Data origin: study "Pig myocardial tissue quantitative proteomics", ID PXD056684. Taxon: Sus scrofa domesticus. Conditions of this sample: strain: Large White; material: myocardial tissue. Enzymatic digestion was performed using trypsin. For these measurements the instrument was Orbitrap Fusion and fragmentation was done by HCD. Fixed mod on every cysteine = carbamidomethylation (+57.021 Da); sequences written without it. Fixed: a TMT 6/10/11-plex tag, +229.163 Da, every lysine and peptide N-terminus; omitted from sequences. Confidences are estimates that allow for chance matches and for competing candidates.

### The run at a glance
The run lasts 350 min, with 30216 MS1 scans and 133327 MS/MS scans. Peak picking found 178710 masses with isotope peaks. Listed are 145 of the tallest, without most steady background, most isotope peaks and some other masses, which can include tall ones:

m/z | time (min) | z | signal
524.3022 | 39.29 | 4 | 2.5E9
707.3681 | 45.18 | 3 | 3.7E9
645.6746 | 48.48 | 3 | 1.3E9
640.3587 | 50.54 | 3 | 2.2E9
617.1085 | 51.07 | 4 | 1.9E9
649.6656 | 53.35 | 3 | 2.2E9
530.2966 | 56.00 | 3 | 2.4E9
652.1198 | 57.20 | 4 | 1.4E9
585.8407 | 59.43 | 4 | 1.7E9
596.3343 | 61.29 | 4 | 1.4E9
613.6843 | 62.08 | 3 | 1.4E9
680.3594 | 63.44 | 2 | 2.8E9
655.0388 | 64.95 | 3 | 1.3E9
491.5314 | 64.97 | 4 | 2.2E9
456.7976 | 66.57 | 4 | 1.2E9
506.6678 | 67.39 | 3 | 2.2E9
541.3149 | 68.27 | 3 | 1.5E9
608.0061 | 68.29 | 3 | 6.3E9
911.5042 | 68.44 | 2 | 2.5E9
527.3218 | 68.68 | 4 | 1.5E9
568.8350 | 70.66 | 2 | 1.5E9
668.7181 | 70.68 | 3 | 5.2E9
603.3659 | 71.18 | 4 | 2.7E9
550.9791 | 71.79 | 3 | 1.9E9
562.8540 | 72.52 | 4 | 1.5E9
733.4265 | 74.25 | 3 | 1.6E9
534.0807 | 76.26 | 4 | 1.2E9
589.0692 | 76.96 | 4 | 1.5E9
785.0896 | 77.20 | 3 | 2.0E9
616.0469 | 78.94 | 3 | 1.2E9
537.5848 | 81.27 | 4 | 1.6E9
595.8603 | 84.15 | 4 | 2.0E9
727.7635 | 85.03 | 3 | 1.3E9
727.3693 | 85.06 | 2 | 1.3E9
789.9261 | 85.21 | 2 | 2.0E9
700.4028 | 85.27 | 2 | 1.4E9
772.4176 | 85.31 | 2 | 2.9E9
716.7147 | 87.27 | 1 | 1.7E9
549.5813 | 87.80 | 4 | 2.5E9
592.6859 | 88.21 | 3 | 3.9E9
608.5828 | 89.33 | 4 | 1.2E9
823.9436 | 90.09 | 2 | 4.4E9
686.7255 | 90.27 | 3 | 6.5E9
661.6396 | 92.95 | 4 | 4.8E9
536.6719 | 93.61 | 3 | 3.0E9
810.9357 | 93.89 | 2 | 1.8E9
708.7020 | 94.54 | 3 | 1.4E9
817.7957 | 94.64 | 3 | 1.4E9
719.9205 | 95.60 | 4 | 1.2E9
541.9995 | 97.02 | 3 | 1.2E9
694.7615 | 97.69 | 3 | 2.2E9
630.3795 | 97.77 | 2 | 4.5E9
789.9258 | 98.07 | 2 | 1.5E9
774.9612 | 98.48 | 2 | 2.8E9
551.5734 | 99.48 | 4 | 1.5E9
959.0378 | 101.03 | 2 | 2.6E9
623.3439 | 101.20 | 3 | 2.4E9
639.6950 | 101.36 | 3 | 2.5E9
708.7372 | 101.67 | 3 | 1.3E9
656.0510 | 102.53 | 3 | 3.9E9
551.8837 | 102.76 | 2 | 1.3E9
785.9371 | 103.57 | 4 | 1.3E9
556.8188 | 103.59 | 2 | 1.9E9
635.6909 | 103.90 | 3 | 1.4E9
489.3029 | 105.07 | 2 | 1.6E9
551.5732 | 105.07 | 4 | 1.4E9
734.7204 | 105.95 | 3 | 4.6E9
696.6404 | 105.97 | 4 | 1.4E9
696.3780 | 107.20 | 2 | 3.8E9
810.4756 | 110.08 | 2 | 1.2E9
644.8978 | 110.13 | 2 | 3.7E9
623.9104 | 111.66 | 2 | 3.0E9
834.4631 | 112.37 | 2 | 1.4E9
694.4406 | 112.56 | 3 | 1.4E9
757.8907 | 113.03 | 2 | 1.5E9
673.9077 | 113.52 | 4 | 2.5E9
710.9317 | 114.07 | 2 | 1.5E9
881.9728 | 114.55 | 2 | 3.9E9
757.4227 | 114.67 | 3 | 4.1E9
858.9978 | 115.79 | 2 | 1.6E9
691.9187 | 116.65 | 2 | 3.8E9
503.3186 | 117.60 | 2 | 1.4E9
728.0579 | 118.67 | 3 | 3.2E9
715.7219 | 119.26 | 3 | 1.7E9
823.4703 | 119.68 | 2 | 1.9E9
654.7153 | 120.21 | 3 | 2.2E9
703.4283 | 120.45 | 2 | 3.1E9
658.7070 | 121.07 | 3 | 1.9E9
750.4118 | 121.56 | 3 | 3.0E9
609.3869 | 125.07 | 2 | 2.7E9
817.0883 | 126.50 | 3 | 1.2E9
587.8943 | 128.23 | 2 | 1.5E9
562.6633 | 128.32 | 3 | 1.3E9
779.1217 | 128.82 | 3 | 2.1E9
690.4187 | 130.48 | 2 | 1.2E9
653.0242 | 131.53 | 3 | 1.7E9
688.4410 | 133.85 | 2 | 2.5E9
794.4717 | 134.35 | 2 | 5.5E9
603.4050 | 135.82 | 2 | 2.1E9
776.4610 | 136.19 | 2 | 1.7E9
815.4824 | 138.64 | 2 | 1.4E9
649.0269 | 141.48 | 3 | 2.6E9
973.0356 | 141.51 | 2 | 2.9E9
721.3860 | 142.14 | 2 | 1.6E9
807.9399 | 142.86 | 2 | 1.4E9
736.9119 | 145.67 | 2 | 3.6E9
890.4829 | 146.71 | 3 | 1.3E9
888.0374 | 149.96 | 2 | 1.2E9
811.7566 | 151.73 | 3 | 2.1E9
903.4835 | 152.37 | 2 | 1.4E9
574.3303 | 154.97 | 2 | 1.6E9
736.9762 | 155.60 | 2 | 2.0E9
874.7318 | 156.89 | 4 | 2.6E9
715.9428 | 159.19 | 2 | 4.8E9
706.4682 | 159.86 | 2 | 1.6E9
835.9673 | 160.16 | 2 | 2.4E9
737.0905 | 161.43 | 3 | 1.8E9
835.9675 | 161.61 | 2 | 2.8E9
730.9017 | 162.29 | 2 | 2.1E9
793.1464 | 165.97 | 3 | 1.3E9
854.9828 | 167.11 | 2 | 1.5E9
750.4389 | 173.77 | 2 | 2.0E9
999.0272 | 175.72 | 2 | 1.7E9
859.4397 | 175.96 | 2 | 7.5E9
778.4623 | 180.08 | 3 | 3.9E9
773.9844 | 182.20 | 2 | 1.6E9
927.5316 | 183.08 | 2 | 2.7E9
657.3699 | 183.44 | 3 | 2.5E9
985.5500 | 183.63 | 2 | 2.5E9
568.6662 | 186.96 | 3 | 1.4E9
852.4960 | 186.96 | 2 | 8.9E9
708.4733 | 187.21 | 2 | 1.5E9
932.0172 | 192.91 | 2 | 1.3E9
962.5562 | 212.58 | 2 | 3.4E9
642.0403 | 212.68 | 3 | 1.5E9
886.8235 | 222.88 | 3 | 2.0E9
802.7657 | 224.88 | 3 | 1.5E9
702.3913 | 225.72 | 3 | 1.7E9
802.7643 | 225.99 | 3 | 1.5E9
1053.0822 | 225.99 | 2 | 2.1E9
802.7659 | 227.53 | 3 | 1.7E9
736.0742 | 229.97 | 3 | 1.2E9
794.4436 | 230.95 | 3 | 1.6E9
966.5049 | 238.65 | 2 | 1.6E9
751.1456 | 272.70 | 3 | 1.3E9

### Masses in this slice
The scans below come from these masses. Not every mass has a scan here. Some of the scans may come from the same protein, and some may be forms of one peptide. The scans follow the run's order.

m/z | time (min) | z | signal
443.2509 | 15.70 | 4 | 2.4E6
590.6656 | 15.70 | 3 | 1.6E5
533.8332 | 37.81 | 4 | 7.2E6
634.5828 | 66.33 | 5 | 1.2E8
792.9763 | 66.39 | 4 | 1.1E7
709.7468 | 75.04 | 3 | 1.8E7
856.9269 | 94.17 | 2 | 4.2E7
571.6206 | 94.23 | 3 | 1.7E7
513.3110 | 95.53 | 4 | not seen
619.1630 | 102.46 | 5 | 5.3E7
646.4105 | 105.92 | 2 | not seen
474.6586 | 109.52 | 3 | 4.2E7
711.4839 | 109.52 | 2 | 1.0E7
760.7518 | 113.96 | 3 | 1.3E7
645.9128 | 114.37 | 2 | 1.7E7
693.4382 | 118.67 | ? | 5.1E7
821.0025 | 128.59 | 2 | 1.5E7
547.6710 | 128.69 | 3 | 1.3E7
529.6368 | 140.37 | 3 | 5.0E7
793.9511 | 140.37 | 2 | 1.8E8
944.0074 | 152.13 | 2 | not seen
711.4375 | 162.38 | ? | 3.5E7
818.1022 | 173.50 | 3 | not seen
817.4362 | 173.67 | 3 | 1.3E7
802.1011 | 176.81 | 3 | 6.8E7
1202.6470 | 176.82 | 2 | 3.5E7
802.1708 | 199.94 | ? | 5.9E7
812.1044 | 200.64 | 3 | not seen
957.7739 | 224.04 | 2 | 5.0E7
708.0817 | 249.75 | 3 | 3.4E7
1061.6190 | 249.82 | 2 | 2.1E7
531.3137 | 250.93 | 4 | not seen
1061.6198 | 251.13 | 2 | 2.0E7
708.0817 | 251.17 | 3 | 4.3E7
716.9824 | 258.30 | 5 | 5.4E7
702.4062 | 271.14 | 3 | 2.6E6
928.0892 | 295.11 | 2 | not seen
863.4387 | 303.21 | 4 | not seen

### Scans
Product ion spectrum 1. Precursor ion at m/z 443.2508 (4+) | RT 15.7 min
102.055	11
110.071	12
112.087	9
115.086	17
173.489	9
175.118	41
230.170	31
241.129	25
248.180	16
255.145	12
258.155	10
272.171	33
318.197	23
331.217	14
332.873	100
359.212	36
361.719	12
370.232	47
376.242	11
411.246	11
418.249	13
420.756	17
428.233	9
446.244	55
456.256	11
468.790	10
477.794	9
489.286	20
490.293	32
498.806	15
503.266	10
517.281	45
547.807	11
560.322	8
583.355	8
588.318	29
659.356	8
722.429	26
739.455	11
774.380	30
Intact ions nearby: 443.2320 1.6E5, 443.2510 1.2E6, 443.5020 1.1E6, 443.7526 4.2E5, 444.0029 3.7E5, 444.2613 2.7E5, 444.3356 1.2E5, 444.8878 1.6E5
Candidates:
* ESAAADTRPTIRPR (99%)
From: NADH dehydrogenase [ubiquinone] iron-sulfur protein 3, mitochondrial (A0A8D0PQH6)
Marked peaks: 102.055: imm E, 112.087: imm R-NH3, 175.118: y1, 230.170: intact tag, 255.145: y2-NH3, 258.155: int. TR, 272.171: y2, 331.217: a1, 332.873: y8+++, 359.212: b1, 361.719: y6-NH3++, 370.232: y6++, 411.246: y3-NH3, 418.249: a2, 428.233: b2-H2O, 446.244: b2, 456.256: int. TRPT, 489.286: a3, 490.293: y8-NH3++, 498.806: y8++, 517.281: b3, 547.807: y9-NH3++, 560.322: a4, 588.318: b4, 659.356: b5, 722.429: y6-NH3, 739.455: y6, 774.380: b6

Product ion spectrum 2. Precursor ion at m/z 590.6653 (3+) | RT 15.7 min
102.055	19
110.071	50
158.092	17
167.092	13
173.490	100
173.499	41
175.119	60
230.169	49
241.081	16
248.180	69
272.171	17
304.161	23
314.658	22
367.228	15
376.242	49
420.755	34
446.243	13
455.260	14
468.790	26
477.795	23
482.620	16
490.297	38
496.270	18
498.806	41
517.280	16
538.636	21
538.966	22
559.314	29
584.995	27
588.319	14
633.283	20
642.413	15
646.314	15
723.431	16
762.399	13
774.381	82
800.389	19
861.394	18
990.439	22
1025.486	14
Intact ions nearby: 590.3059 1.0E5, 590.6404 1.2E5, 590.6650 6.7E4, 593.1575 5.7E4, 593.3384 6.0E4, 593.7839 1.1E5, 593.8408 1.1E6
Same neutral mass as scan 1, at another charge and at about the same time. Recurring here: that scan's b2, b3, b4, b6, y1, y2 and y8++.
Candidates:
* ESAAADTRPTIRPR (99%)
From: NADH dehydrogenase [ubiquinone] iron-sulfur protein 3, mitochondrial (A0A8D0PQH6)
Marked peaks: 102.055: imm E, 158.092: y1-NH3, 175.119: y1, 230.169: intact tag, 272.171: y2, 446.243: b2, 490.297: y8-NH3++, 498.806: y8++, 517.280: b3, 584.995: p-NH3+++, 588.319: b4, 774.381: b6

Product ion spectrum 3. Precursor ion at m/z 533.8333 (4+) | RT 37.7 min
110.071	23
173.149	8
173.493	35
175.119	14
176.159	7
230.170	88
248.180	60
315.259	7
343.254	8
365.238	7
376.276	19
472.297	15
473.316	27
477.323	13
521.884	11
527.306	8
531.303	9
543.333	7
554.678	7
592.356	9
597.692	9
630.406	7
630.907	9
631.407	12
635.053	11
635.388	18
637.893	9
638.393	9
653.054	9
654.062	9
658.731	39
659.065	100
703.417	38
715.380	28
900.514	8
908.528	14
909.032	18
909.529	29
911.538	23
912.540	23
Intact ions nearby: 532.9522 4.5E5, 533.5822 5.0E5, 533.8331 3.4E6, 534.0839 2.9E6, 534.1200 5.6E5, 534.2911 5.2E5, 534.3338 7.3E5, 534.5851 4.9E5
Candidates:
* LEAGDKKPETK (99%)
From: NADH dehydrogenase [ubiquinone] iron-sulfur protein 3, mitochondrial (A0A8D0PQH6)
Marked peaks: 230.170: intact tag, 315.259: a1, 343.254: b1, 376.276: y1, 472.297: b2, 473.316: y6+++, 477.323: y2, 543.333: b3, 703.417: y4, 715.380: b5

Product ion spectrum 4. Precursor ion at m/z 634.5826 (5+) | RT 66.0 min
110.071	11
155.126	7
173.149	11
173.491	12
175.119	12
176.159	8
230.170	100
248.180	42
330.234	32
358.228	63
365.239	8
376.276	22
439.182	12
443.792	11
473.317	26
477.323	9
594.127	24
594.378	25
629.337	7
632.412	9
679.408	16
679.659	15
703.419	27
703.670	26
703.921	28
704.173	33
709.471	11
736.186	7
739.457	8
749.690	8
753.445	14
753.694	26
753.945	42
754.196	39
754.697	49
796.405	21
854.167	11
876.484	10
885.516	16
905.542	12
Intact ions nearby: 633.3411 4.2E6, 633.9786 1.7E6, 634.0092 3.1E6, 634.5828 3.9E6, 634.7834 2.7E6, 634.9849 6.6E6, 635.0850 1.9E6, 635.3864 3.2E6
Compared with scan 3, this peptide measures about 1036.57 Da heavier. Recurring here: that scan's y1, y2, y4 and y6+++.
Candidates:
* QPPEDLKLEAGDKKPETK (90%)
From: NADH dehydrogenase [ubiquinone] iron-sulfur protein 3, mitochondrial (A0A8D0PQH6)
Marked peaks: 230.170: intact tag, 330.234: a1, 358.228: b1, 376.276: y1, 439.182: int. PPED, 473.317: y6+++, 477.323: y2, 703.419: y4, 709.471: y6++, 796.405: b5, 876.484: b12++, 905.542: y16+++

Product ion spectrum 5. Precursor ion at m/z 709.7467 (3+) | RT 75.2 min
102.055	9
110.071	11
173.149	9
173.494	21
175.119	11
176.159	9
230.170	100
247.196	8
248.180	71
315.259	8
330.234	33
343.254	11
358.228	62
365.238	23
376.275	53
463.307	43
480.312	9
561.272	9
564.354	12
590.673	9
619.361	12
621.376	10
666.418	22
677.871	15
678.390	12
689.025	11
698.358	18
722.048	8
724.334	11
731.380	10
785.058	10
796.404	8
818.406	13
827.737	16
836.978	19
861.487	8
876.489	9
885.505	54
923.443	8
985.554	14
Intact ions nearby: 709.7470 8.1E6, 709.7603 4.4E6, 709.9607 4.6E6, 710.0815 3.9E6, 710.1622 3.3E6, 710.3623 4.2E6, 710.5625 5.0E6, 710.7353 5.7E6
Compared with scan 4, the neutral mass is about 1041.66 Da lighter. Shared peaks include scan 4's b1, b5, b12++ and y1.
Candidates:
* QPPEDLKLEAGDK (99%)
From: NADH dehydrogenase [ubiquinone] iron-sulfur protein 3, mitochondrial (A0A8D0PQH6)
Marked peaks: 102.055: imm E, 230.170: intact tag, 330.234: a1, 358.228: b1, 376.275: y1, 590.673: y12+++, 619.361: y4, 666.418: y8++, 731.380: y5-NH3, 796.404: b5, 836.978: y11++, 861.487: y6, 876.489: b12++, 885.505: y12++

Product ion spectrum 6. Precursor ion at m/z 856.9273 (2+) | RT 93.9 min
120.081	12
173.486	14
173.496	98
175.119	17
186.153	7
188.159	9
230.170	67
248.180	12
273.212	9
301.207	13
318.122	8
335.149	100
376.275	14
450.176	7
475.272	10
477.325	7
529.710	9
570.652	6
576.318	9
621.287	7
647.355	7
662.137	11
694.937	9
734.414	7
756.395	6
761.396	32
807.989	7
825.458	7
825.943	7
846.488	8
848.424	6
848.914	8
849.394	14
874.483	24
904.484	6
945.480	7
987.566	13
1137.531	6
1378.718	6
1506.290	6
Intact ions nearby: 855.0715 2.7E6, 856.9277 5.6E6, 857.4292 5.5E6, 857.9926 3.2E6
Candidates:
* ASSTANLIFEDCR (99%)
From: Short-chain specific acyl-CoA dehydrogenase, mitochondrial (ACADS, P79273)
Marked peaks: 120.081: imm F, 175.119: y1, 230.170: intact tag, 273.212: a1, 301.207: b1, 318.122: y2-NH3, 335.149: y2, 450.176: y3, 475.272: b3, 576.318: b4, 647.355: b5, 761.396: b6, 846.488: a7, 874.483: b7, 987.566: b8, 1137.531: y9

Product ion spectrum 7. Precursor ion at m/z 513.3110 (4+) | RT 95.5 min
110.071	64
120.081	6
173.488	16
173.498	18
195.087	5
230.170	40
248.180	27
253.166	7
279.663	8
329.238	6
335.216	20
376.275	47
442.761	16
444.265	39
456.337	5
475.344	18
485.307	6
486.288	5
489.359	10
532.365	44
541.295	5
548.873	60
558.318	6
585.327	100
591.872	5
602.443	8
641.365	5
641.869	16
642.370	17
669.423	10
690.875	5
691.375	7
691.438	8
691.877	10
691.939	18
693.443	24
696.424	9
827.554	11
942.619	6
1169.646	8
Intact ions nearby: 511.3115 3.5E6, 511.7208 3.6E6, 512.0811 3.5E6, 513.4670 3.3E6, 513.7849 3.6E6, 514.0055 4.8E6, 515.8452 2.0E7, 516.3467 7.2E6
Candidates:
* GRDVVQLGDLVHGVK (99%)
From: Sirtuin 3 (SIRT3, A0A5G2R1I1)
Marked peaks: 110.071: imm H, 195.087: int. HG, 230.170: intact tag, 279.663: b3++, 335.216: y4++, 376.275: y1, 442.761: b6++, 475.344: y2, 532.365: y3, 541.295: b3-NH3, 558.318: b3, 585.327: b9++, 641.869: b10++, 642.370: b10++ M+1, 669.423: y4, 1169.646: b9

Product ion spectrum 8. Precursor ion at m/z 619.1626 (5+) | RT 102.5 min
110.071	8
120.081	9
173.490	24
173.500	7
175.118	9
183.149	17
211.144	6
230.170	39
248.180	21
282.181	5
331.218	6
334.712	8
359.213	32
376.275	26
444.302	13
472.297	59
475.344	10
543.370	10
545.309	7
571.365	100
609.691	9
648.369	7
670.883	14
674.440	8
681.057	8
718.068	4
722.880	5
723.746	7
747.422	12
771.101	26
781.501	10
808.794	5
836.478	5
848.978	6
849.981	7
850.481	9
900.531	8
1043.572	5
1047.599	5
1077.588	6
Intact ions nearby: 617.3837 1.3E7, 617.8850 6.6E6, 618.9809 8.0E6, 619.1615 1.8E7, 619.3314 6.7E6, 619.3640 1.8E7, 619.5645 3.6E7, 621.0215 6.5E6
Candidates:
* ELVPIAAQVDKEHRFPEAQVK (99%)
From: Short-chain specific acyl-CoA dehydrogenase, mitochondrial (ACADS, P79273)
Marked peaks: 110.071: imm H, 120.081: imm F, 183.149: int. PI-CO, 211.144: int. PI, 230.170: intact tag, 282.181: int. PIA, 331.218: a1, 359.213: b1, 376.275: y1, 444.302: a2, 472.297: b2, 475.344: y2, 543.370: a3, 571.365: b3, 609.691: y11+++, 670.883: y9++, 674.440: y4, 681.057: y13+++, 723.746: y14+++, 747.422: y15+++, 771.101: y16+++, 781.501: b5, 808.794: y17+++, 900.531: y6, 1047.599: y7

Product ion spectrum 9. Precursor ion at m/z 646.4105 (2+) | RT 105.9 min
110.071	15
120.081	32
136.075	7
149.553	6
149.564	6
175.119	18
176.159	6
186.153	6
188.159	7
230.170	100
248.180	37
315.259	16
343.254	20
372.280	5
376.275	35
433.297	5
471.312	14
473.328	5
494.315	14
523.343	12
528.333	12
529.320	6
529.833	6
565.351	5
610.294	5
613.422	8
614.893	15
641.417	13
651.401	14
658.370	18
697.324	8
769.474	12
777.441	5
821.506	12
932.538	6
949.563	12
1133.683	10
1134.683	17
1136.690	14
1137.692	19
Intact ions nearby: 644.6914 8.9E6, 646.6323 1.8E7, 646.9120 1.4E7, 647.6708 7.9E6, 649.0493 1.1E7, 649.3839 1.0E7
Candidates:
* LQGIQFK (99%)
From: Short-chain specific acyl-CoA dehydrogenase, mitochondrial (ACADS, P79273)
Marked peaks: 120.081: imm F, 230.170: intact tag, 315.259: a1, 343.254: b1, 376.275: y1, 471.312: b2, 523.343: y2, 528.333: b3, 613.422: a4, 641.417: b4, 651.401: y3, 769.474: b5, 821.506: y5, 932.538: y6-NH3, 949.563: y6

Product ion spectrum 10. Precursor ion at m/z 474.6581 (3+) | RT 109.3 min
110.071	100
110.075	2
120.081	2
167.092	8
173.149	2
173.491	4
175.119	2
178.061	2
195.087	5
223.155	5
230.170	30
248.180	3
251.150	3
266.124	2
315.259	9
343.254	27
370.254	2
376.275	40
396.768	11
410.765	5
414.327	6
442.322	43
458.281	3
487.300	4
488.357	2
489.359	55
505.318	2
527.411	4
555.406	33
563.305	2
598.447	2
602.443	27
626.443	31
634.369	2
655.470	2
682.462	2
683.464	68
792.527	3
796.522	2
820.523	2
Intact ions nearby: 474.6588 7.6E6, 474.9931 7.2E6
Candidates:
* LVIAGHLLK (99%)
From: Short-chain specific acyl-CoA dehydrogenase, mitochondrial (ACADS, P79273)
Marked peaks: 110.071: imm H, 167.092: int. GH-CO, 195.087: int. GH, 223.155: int. HL-CO, 230.170: intact tag, 251.150: int. HL, 266.124: int. AGH, 315.259: a1, 343.254: b1, 370.254: y4++, 376.275: y1, 410.765: b6++, 414.327: a2, 442.322: b2, 489.359: y2, 527.411: a3, 555.406: b3, 598.447: a4, 602.443: y3, 626.443: b4, 655.470: a5, 683.464: b5, 792.527: a6, 796.522: y5, 820.523: b6

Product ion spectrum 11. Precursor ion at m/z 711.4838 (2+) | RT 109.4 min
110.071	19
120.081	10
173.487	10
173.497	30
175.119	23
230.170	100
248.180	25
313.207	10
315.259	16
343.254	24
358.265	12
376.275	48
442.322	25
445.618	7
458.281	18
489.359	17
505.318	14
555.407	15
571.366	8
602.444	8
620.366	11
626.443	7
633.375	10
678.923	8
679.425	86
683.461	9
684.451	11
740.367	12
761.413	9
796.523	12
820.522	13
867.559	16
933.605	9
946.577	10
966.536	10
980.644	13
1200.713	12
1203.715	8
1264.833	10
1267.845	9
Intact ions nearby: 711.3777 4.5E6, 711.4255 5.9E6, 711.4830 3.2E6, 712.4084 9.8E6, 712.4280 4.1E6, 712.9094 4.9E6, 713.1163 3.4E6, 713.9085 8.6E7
Same neutral mass as scan 10, in a different charge state and at about the same time. The peaks in common include that scan's b3, b4, b5, b6, y1, y2, y3 and y5.
Candidates:
* LVIAGHLLK (99%)
From: Short-chain specific acyl-CoA dehydrogenase, mitochondrial (ACADS, P79273)
Marked peaks: 110.071: imm H, 230.170: intact tag, 315.259: a1, 343.254: b1, 358.265: y1-H2O, 376.275: y1, 442.322: b2, 489.359: y2, 555.407: b3, 602.444: y3, 626.443: b4, 683.461: b5, 796.523: y5, 820.522: b6, 867.559: y6, 933.605: b7, 980.644: y7

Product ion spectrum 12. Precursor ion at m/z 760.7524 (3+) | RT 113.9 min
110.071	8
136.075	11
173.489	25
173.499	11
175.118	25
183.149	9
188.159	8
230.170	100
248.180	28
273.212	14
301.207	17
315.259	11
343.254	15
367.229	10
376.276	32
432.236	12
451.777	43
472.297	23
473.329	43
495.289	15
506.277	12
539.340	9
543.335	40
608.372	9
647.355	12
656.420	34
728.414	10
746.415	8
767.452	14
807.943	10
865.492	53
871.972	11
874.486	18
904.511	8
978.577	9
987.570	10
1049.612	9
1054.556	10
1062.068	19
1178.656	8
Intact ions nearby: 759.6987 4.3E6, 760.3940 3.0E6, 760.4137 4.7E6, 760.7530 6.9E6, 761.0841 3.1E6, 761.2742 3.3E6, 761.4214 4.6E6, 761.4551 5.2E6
Compared with scan 6, this peptide measures about 567.40 Da heavier. Shared peaks include scan 6's b1, b5, b7 and b8.
Candidates:
* ASSTANLIFEDCRIPK (90%)
From: Short-chain specific acyl-CoA dehydrogenase, mitochondrial (ACADS, P79273)
Marked peaks: 230.170: intact tag, 273.212: a1, 301.207: b1, 376.276: y1, 451.777: y5++, 473.329: y2, 647.355: b5, 874.486: b7, 987.570: b8

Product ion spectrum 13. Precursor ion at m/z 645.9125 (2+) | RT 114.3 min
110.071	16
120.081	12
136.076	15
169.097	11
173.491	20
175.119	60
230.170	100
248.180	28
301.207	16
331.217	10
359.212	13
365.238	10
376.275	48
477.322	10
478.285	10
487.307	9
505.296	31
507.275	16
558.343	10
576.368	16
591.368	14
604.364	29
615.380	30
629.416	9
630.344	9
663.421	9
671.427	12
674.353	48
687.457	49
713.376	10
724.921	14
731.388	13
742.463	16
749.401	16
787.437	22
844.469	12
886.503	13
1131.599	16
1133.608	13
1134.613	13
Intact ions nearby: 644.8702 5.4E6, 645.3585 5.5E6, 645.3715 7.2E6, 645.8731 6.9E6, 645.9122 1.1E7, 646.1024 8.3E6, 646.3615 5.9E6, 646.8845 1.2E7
Candidates:
* AFGVPLTK (99%)
From: Short-chain specific acyl-CoA dehydrogenase, mitochondrial (ACADS, P79273)
Marked peaks: 120.081: imm F, 230.170: intact tag, 301.207: b1, 376.275: y1, 477.322: y2, 505.296: b3, 576.368: a4, 604.364: b4, 687.457: y4
Another precursor seems to contribute: ESIDLVLDR [z=2] - 175.119: y1, 615.380: y5, 674.353: b4, 787.437: b5, 886.503: b6

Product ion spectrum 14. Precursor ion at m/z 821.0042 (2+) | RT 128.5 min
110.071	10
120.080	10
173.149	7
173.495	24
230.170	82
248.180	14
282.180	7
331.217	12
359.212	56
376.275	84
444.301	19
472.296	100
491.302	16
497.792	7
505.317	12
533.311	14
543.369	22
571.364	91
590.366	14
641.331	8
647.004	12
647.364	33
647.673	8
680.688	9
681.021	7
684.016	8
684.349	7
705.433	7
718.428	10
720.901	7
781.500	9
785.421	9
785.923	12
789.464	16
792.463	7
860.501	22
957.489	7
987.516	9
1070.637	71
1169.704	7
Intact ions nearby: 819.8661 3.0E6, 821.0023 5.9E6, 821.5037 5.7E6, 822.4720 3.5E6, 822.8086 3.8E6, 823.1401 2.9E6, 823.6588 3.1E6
Compared with scan 8, the neutral mass is about 1450.78 Da lighter. Recurring here: that scan's b1, b2, b3, b5 and y1.
Candidates:
* ELVPIAAQVDK (99%)
From: Short-chain specific acyl-CoA dehydrogenase, mitochondrial (ACADS, P79273)
Marked peaks: 230.170: intact tag, 282.180: int. PIA, 331.217: a1, 359.212: b1, 376.275: y1, 444.301: a2, 472.296: b2, 491.302: y2, 543.369: a3, 571.364: b3, 590.366: y3, 718.428: y4, 781.500: b5, 789.464: y5, 860.501: y6, 1070.637: y8, 1169.704: y9

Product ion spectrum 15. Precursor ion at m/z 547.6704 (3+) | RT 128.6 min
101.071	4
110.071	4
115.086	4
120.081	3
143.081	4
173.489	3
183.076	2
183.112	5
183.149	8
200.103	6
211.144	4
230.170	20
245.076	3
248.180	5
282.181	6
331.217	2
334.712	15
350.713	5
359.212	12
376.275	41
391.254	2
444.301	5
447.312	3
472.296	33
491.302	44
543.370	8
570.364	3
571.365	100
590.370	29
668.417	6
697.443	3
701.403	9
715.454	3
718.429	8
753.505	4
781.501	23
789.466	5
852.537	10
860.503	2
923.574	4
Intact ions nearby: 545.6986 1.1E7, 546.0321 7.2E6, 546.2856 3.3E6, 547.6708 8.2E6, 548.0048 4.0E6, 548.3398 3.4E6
The same neutral mass as scan 14, at another charge and at about the same time. Shared peaks include that scan's b3, b5, y1, y2, y3, y4, y5 and y6.
Candidates:
* ELVPIAAQVDK (99%)
From: Short-chain specific acyl-CoA dehydrogenase, mitochondrial (ACADS, P79273)
Marked peaks: 101.071: imm Q, 115.086: int. AA-CO, 143.081: int. AA, 183.149: int. PI-CO, 200.103: int. AQ, 211.144: int. PI, 230.170: intact tag, 282.181: int. PIA, 331.217: a1, 350.713: y4-H2O++, 359.212: b1, 376.275: y1, 444.301: a2, 472.296: b2, 491.302: y2, 543.370: a3, 571.365: b3, 590.370: y3, 668.417: b4, 701.403: y4-NH3, 718.429: y4, 753.505: a5, 781.501: b5, 789.466: y5, 852.537: b6, 860.503: y6, 923.574: b7

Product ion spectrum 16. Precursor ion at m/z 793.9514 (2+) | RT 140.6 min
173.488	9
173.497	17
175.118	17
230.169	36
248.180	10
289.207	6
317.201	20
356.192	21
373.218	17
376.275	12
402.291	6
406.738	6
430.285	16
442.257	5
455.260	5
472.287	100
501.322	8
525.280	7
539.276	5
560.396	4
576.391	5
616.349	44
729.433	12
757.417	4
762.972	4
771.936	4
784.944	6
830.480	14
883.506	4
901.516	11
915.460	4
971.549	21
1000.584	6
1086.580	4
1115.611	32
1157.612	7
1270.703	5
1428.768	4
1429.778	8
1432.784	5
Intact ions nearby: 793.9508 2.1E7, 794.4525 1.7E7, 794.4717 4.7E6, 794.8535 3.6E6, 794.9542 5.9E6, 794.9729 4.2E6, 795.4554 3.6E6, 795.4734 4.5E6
Candidates:
* SLADLTAVDVPTR (99%)
From: NADH dehydrogenase [ubiquinone] iron-sulfur protein 3, mitochondrial (A0A8D0PQH6)
Marked peaks: 175.118: y1, 230.169: intact tag, 289.207: a1, 317.201: b1, 356.192: y3-NH3, 373.218: y3, 402.291: a2, 430.285: b2, 455.260: y4-NH3, 472.287: y4, 501.322: b3, 616.349: b4, 729.433: b5, 757.417: y7, 784.944: p-H2O++, 830.480: b6, 883.506: b7-H2O, 901.516: b7, 971.549: y9, 1000.584: b8, 1086.580: y10, 1115.611: b9, 1157.612: y11, 1270.703: y12

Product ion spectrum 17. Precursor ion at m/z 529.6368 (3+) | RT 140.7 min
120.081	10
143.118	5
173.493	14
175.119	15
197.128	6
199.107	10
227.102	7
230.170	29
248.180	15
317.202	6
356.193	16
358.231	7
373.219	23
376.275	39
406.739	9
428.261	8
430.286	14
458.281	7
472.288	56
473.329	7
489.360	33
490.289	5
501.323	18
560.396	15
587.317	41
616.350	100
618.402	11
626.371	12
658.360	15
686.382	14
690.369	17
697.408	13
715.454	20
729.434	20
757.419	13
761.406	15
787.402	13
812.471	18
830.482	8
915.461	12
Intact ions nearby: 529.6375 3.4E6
The same neutral mass as scan 16, in a different charge state and at about the same time. The peaks in common include scan 16's b3, b4, b5, b6, y1, y3, y4 and y7.
Candidates:
* SLADLTAVDVPTR (99%)
From: NADH dehydrogenase [ubiquinone] iron-sulfur protein 3, mitochondrial (A0A8D0PQH6)
Marked peaks: 175.119: y1, 197.128: int. VP, 199.107: int. PT, 230.170: intact tag, 317.202: b1, 356.193: y3-NH3, 373.219: y3, 430.286: b2, 472.288: y4, 473.329: a3, 501.323: b3, 587.317: y5, 616.350: b4, 686.382: y6, 729.434: b5, 757.419: y7, 812.471: b6-H2O, 830.482: b6

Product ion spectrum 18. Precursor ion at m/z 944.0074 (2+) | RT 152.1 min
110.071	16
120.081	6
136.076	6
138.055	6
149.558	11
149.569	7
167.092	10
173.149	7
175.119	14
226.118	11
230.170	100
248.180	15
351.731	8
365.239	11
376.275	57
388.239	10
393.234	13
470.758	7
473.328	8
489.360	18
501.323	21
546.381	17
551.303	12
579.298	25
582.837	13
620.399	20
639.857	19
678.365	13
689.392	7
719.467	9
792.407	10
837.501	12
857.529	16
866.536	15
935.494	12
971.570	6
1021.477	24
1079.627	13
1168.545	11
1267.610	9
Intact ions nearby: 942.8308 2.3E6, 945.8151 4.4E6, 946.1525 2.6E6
Candidates:
* YGEVNNDFVMLK (99%)
From: Ribosomal protein L3 like (RPL3L, A0A4X1VYX5)
Marked peaks: 120.081: imm F, 136.076: imm Y, 230.170: intact tag, 365.239: a1, 376.275: y1, 393.234: b1, 489.360: y2, 551.303: a3, 579.298: b3, 620.399: y3, 678.365: b4, 719.467: y4, 792.407: b5, 866.536: y5, 935.494: p-NH3++, 1021.477: b7, 1168.545: b8, 1267.610: b9

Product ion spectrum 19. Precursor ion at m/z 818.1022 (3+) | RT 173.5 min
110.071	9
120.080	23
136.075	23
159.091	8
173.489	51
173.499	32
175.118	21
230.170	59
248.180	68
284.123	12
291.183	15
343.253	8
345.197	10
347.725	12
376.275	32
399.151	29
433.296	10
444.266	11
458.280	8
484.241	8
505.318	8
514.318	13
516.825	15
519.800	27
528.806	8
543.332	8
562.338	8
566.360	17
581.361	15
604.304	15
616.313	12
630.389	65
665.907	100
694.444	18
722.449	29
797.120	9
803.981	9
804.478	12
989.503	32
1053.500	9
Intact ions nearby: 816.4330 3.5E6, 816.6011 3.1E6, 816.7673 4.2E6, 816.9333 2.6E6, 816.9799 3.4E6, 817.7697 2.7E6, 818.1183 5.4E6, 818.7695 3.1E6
Candidates:
* LHTIFQSVELPETYQM(ox)LR via the M+2 peak (50%)
* LHTIFQSVELP(ox)ETYQMLR via the M+2 peak (5%)
Localization is not certain.
From: Short-chain specific acyl-CoA dehydrogenase, mitochondrial (ACADS, P79273), if the peptide is right
Marked peaks for the leading candidate: 110.071: imm H, 120.080: imm F, 136.075: imm Y, 175.118: y1, 230.170: intact tag, 291.183: b3++, 343.253: b1, 347.725: b4++, 519.800: b7-H2O++, 528.806: b7++, 581.361: b3, 694.444: b4, 989.503: y8-CH4SO, 1053.500: y8

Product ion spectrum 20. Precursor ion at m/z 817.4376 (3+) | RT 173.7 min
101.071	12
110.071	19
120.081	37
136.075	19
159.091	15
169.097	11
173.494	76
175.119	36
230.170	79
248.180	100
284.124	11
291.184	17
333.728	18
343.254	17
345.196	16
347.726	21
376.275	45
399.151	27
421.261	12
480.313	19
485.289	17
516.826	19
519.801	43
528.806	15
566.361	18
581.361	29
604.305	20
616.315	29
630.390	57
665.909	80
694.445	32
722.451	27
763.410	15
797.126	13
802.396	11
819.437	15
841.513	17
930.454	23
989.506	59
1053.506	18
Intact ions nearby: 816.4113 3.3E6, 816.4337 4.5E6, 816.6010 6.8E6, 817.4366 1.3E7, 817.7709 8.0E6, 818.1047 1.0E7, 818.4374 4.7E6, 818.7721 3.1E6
Candidates:
* LHTIFQSVELPETYQM(ox)LR (99%)
From: Short-chain specific acyl-CoA dehydrogenase, mitochondrial (ACADS, P79273)
Marked peaks: 101.071: imm Q, 110.071: imm H, 120.081: imm F, 136.075: imm Y, 175.119: y1, 230.170: intact tag, 291.184: b3++, 343.254: b1, 347.726: b4++, 421.261: b5++, 480.313: b2, 485.289: b6++, 519.801: b7-H2O++, 528.806: b7++, 581.361: b3, 694.445: b4, 763.410: y6-CH4SO, 841.513: b5, 989.506: y8-CH4SO, 1053.506: y8

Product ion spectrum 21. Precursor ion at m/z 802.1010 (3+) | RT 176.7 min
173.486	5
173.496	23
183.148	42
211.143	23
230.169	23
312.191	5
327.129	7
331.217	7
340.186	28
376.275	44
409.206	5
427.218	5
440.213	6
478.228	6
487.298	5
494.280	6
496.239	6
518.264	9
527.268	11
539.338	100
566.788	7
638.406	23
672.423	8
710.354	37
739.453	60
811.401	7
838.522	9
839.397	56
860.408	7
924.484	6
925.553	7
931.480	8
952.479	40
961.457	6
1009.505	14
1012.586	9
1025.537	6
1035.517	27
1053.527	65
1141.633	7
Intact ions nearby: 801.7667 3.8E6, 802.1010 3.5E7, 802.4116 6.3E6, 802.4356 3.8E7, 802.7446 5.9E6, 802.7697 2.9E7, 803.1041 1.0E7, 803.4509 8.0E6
Candidates:
* TYTDELTPIESSVTVYK (99%)
From: NADH dehydrogenase [ubiquinone] iron-sulfur protein 3, mitochondrial (A0A8D0PQH6)
Marked peaks: 183.148: int. PI-CO, 211.143: int. PI, 230.169: intact tag, 312.191: int. LTP, 331.217: b1, 340.186: int. PIE, 376.275: y1, 427.218: int. PIES, 494.280: b2, 539.338: y2, 638.406: y3, 710.354: b4, 739.453: y4, 811.401: a5, 838.522: y5, 839.397: b5, 924.484: a6, 925.553: y6, 952.479: b6, 1012.586: y7, 1025.537: a7, 1035.517: b7-H2O, 1053.527: b7, 1141.633: y8

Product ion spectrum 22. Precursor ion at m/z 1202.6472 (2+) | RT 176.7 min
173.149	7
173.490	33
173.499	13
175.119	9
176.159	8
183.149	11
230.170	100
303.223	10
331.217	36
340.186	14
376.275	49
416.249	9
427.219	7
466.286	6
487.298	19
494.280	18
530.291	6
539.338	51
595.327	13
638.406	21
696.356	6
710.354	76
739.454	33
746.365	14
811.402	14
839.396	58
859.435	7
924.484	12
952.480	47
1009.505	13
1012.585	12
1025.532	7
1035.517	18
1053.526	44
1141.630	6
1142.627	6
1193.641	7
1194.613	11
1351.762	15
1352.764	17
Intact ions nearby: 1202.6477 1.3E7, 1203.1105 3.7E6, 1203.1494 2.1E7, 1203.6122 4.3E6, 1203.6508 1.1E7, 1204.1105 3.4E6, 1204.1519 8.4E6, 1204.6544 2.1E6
The same neutral mass as scan 21, in a different charge state and at about the same time. Recurring here: scan 21's b6, b7, y1, y2, y3, y4, y7 and y8.
Candidates:
* TYTDELTPIESSVTVYK (99%)
From: NADH dehydrogenase [ubiquinone] iron-sulfur protein 3, mitochondrial (A0A8D0PQH6)
Marked peaks: 230.170: intact tag, 303.223: a1, 331.217: b1, 340.186: int. PIE, 376.275: y1, 427.219: int. PIES, 466.286: a2, 494.280: b2, 539.338: y2, 595.327: b3, 638.406: y3, 710.354: b4, 739.454: y4, 811.402: a5, 839.396: b5, 924.484: a6, 952.480: b6, 1012.585: y7, 1025.532: a7, 1035.517: b7-H2O, 1053.526: b7, 1141.630: y8, 1142.627: y8 M+1, 1193.641: p-H2O++, 1351.762: y10, 1352.764: y10 M+1

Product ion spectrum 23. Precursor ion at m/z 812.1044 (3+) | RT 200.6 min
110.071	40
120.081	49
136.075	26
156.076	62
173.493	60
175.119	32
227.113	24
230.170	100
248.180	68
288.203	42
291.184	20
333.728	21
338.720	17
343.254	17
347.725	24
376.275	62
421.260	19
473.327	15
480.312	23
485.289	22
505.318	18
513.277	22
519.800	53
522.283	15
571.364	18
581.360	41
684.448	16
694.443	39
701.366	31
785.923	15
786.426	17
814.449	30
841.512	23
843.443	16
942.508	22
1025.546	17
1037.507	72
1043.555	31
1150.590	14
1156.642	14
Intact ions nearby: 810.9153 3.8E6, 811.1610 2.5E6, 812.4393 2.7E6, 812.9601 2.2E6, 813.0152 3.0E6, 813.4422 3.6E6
Compared with scan 20, the neutral mass is about 16.00 Da lighter. The peaks in common include that scan's b3, b3++, b4, b4++, b5, b5++, b6++ and y1. Moved by the same mass: scan 20's y8 to 1037.507.
Candidates:
* LHTIFQSVELPETYQMLR (99%)
From: Short-chain specific acyl-CoA dehydrogenase, mitochondrial (ACADS, P79273)
Marked peaks: 110.071: imm H, 120.081: imm F, 136.075: imm Y, 175.119: y1, 230.170: intact tag, 288.203: y2, 291.184: b3++, 338.720: b4-H2O++, 343.254: b1, 347.725: b4++, 421.260: b5++, 480.312: b2, 485.289: b6++, 519.800: b7-H2O++, 581.360: b3, 694.443: b4, 841.512: b5, 1037.507: y8, 1150.590: y9

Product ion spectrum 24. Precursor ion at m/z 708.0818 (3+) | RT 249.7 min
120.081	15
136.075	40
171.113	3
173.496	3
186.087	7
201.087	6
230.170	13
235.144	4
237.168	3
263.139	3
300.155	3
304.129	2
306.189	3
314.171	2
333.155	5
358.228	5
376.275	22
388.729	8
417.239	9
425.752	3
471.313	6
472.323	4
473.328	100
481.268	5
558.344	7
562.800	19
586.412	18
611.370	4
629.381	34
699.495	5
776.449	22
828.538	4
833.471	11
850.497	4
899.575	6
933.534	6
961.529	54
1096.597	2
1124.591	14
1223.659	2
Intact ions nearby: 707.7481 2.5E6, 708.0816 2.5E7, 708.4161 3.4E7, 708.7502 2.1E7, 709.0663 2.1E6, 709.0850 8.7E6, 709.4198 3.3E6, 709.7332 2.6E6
Candidates:
* QLSAFGQYVAEILPK (99%)
From: NADH dehydrogenase [ubiquinone] iron-sulfur protein 3, mitochondrial (A0A8D0PQH6)
Marked peaks: 120.081: imm F, 136.075: imm Y, 171.113: int. VA, 186.087: int. GQ, 201.087: int. AE, 230.170: intact tag, 235.144: int. YV-CO, 237.168: y2++, 263.139: int. YV, 300.155: int. VAE, 314.171: int. AEI, 333.155: int. FGQ, 358.228: b1, 376.275: y1, 471.313: b2, 473.328: y2, 558.344: b3, 586.412: y3, 611.370: b4-H2O, 629.381: b4, 699.495: y4, 776.449: b5, 828.538: y5, 833.471: b6, 899.575: y6, 933.534: a7, 961.529: b7, 1096.597: a8, 1124.591: b8, 1223.659: b9

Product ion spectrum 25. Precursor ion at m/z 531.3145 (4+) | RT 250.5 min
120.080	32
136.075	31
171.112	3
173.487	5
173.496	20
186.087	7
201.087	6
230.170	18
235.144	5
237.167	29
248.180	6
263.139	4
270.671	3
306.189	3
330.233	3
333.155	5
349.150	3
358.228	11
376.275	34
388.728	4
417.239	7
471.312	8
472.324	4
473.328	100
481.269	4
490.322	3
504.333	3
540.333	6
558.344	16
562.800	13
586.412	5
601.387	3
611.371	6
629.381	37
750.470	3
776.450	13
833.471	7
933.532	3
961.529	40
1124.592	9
Same neutral mass as scan 24, at another charge. Shared peaks include scan 24's b5, b6, b7, b8, y1, y2, y2++ and y3.
Candidates:
* QLSAFGQYVAEILPK (99%)
From: NADH dehydrogenase [ubiquinone] iron-sulfur protein 3, mitochondrial (A0A8D0PQH6)
Marked peaks: 120.080: imm F, 136.075: imm Y, 171.112: int. VA, 186.087: int. GQ, 201.087: int. AE, 230.170: intact tag, 235.144: int. YV-CO, 237.167: y2++, 263.139: int. YV, 330.233: a1, 333.155: int. FGQ, 349.150: int. GQY, 358.228: b1, 376.275: y1, 471.312: b2, 473.328: y2, 540.333: b3-H2O, 558.344: b3, 586.412: y3, 601.387: a4, 611.371: b4-H2O, 629.381: b4, 776.450: b5, 833.471: b6, 933.532: a7, 961.529: b7, 1124.592: b8

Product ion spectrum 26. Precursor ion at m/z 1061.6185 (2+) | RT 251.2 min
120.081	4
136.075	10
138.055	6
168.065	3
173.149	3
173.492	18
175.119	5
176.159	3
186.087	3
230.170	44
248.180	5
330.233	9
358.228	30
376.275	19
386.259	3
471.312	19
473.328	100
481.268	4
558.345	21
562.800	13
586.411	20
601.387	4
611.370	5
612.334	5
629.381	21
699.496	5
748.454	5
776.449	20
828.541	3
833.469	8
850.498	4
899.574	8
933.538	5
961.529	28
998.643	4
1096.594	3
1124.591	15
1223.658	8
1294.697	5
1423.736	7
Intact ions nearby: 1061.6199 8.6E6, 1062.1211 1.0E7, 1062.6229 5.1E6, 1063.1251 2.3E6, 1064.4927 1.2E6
The same neutral mass as scan 24, in a different charge state. Recurring here: scan 24's b8, b9, y1, y2, y3, y4, y5 and y6.
Candidates:
* QLSAFGQYVAEILPK (99%)
From: NADH dehydrogenase [ubiquinone] iron-sulfur protein 3, mitochondrial (A0A8D0PQH6)
Marked peaks: 120.081: imm F, 136.075: imm Y, 186.087: int. GQ, 230.170: intact tag, 330.233: a1, 358.228: b1, 376.275: y1, 471.312: b2, 473.328: y2, 558.345: b3, 586.411: y3, 601.387: a4, 611.370: b4-H2O, 629.381: b4, 699.496: y4, 748.454: a5, 776.449: b5, 828.541: y5, 833.469: b6, 899.574: y6, 933.538: a7, 961.529: b7, 998.643: y7, 1096.594: a8, 1124.591: b8, 1223.658: b9, 1294.697: b10, 1423.736: b11

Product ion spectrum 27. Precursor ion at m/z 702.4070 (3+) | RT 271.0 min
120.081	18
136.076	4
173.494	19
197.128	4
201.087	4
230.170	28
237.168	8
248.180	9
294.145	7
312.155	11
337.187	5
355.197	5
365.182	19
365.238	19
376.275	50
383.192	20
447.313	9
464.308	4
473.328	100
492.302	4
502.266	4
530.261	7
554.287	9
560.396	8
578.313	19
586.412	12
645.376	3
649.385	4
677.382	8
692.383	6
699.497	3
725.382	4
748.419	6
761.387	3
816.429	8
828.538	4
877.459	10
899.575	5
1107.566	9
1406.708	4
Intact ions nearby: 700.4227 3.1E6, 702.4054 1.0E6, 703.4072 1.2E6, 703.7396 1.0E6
Candidates:
* Q(-nh3)LSAFGQYVAEILPK (35%)
* QLSAFGQ(-nh3)YVAEILPK (35%)
Localization is not certain.
From: NADH dehydrogenase [ubiquinone] iron-sulfur protein 3, mitochondrial (A0A8D0PQH6), if the peptide is right
Marked peaks for the leading candidate: 120.081: imm F, 136.076: imm Y, 201.087: int. AE, 230.170: intact tag, 237.168: y2++, 376.275: y1, 473.328: y2, 586.412: y3, 699.497: y4, 828.538: y5, 899.575: y6, 1107.566: b8, 1406.708: b11

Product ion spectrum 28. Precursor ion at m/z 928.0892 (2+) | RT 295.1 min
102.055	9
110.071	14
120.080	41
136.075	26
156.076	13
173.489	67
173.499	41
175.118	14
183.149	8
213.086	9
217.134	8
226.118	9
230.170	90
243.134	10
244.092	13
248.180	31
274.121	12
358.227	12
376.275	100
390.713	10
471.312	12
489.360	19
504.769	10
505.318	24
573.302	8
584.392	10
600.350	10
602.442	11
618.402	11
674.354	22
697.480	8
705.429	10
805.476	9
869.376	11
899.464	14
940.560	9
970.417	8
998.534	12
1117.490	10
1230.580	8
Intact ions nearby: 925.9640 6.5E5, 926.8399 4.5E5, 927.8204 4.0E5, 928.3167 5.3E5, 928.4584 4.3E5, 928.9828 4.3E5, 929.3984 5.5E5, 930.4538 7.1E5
Candidates:
* QLLLQDIAELIK (99%)
From: Sirtuin 3 (SIRT3, A0A5G2R1I1)
Marked peaks: 102.055: imm E, 230.170: intact tag, 358.227: b1, 376.275: y1, 471.312: b2, 489.360: y2, 584.392: b3, 602.442: y3, 697.480: b4, 940.560: b6

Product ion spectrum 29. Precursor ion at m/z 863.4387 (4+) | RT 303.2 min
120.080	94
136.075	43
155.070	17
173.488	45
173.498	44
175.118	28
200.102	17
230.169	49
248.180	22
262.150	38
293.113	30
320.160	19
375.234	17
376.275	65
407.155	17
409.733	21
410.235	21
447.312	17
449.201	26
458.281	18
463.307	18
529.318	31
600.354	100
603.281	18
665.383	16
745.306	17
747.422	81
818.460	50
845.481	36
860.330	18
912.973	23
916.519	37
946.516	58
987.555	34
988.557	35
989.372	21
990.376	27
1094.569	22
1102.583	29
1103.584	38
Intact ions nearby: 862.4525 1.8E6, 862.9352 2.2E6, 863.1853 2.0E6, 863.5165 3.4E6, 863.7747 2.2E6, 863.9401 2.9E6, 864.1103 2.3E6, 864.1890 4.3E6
Candidates:
* LAASEAATAITHQAMQILGGMGYVTEMPAER via the M+3 peak (30%)
* AYNAGIRNIEM(ox)GCTVFAAMCRLCGLK (20%)
More than one sequence is compatible with the scan.
From: a variant or close relative of Short-chain specific acyl-CoA dehydrogenase, mitochondrial (ACADS, P79273), if the peptide is right
Marked peaks for the leading candidate: 136.075: imm Y, 175.118: y1, 230.169: intact tag, 603.281: y5, 912.973: b16++

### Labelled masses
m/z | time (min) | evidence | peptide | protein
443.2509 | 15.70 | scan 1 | ESAAADTRPTIRPR | NADH dehydrogenase [ubiquinone] iron-sulfur protein 3, mitochondrial (A0A8D0PQH6)
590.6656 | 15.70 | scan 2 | ESAAADTRPTIRPR | NADH dehydrogenase [ubiquinone] iron-sulfur protein 3, mitochondrial (A0A8D0PQH6)
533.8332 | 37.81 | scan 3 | LEAGDKKPETK | NADH dehydrogenase [ubiquinone] iron-sulfur protein 3, mitochondrial (A0A8D0PQH6)
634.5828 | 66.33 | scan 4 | QPPEDLKLEAGDKKPETK | NADH dehydrogenase [ubiquinone] iron-sulfur protein 3, mitochondrial (A0A8D0PQH6)
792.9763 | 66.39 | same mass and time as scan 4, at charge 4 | QPPEDLKLEAGDKKPETK | NADH dehydrogenase [ubiquinone] iron-sulfur protein 3, mitochondrial (A0A8D0PQH6)
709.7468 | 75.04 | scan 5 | QPPEDLKLEAGDK | NADH dehydrogenase [ubiquinone] iron-sulfur protein 3, mitochondrial (A0A8D0PQH6)
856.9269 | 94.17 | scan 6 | ASSTANLIFEDCR | ACADS
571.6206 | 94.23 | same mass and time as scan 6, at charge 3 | ASSTANLIFEDCR | ACADS
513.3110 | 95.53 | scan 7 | GRDVVQLGDLVHGVK | SIRT3
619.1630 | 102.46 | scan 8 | ELVPIAAQVDKEHRFPEAQVK | ACADS
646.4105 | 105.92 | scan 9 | LQGIQFK | ACADS
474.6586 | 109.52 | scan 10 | LVIAGHLLK | ACADS
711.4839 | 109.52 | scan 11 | LVIAGHLLK | ACADS
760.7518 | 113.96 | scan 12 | ASSTANLIFEDCRIPK | ACADS
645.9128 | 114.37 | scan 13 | AFGVPLTK | ACADS
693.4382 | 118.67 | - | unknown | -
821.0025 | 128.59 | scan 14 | ELVPIAAQVDK | ACADS
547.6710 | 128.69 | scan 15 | ELVPIAAQVDK | ACADS
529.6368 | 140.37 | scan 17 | SLADLTAVDVPTR | NADH dehydrogenase [ubiquinone] iron-sulfur protein 3, mitochondrial (A0A8D0PQH6)
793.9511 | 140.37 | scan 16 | SLADLTAVDVPTR | NADH dehydrogenase [ubiquinone] iron-sulfur protein 3, mitochondrial (A0A8D0PQH6)
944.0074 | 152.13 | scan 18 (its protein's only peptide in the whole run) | YGEVNNDFVMLK | RPL3L (rests on one peptide)
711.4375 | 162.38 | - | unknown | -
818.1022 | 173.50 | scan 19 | LHTIFQSVELPETYQM(ox)LR via the M+2 peak (only a guess) | ACADS, if the peptide is right
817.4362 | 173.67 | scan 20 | LHTIFQSVELPETYQM(ox)LR | ACADS
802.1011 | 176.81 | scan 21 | TYTDELTPIESSVTVYK | NADH dehydrogenase [ubiquinone] iron-sulfur protein 3, mitochondrial (A0A8D0PQH6)
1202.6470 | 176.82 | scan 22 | TYTDELTPIESSVTVYK | NADH dehydrogenase [ubiquinone] iron-sulfur protein 3, mitochondrial (A0A8D0PQH6)
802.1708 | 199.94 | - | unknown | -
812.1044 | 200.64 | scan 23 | LHTIFQSVELPETYQMLR | ACADS
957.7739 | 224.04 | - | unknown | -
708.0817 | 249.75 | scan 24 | QLSAFGQYVAEILPK | NADH dehydrogenase [ubiquinone] iron-sulfur protein 3, mitochondrial (A0A8D0PQH6)
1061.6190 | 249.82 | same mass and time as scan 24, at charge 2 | QLSAFGQYVAEILPK | NADH dehydrogenase [ubiquinone] iron-sulfur protein 3, mitochondrial (A0A8D0PQH6)
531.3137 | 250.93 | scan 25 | QLSAFGQYVAEILPK | NADH dehydrogenase [ubiquinone] iron-sulfur protein 3, mitochondrial (A0A8D0PQH6)
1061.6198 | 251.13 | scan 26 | QLSAFGQYVAEILPK | NADH dehydrogenase [ubiquinone] iron-sulfur protein 3, mitochondrial (A0A8D0PQH6)
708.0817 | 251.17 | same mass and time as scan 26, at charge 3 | QLSAFGQYVAEILPK | NADH dehydrogenase [ubiquinone] iron-sulfur protein 3, mitochondrial (A0A8D0PQH6)
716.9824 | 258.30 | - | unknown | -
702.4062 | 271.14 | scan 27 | Q(-nh3)LSAFGQYVAEILPK (only a guess) | NADH dehydrogenase [ubiquinone] iron-sulfur protein 3, mitochondrial (A0A8D0PQH6), if the peptide is right
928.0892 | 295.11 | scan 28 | QLLLQDIAELIK | SIRT3
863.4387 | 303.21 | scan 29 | LAASEAATAITHQAMQILGGMGYVTEMPAER via the M+3 peak (only a guess) | a variant or close relative of ACADS, if the peptide is right

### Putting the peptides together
- Scans 1, 2, 3, 4, 5, 16, 17, 21, 22, 24, 25 and 26: 7 peptides of NADH dehydrogenase [ubiquinone] iron-sulfur protein 3, mitochondrial (A0A8D0PQH6). These scans cover residues 44-57, 64-78, 117-129, 152-168 and 254-271 of its 271 residues. Scan 27 may belong here too.
- Scans 6, 8, 9, 10, 11, 12, 13, 14, 15, 20 and 23: 8 peptides of Short-chain specific acyl-CoA dehydrogenase, mitochondrial (ACADS, P79273). These scans cover residues 25-42, 52-72, 235-250, 299-313 and 401-409 of its 413 residues. Scans 19 and 29 may belong here too.
- Scans 7 and 28: 2 peptides of Sirtuin 3 (SIRT3, A0A5G2R1I1). These scans cover residues 55-66 and 290-304 of its 351 residues.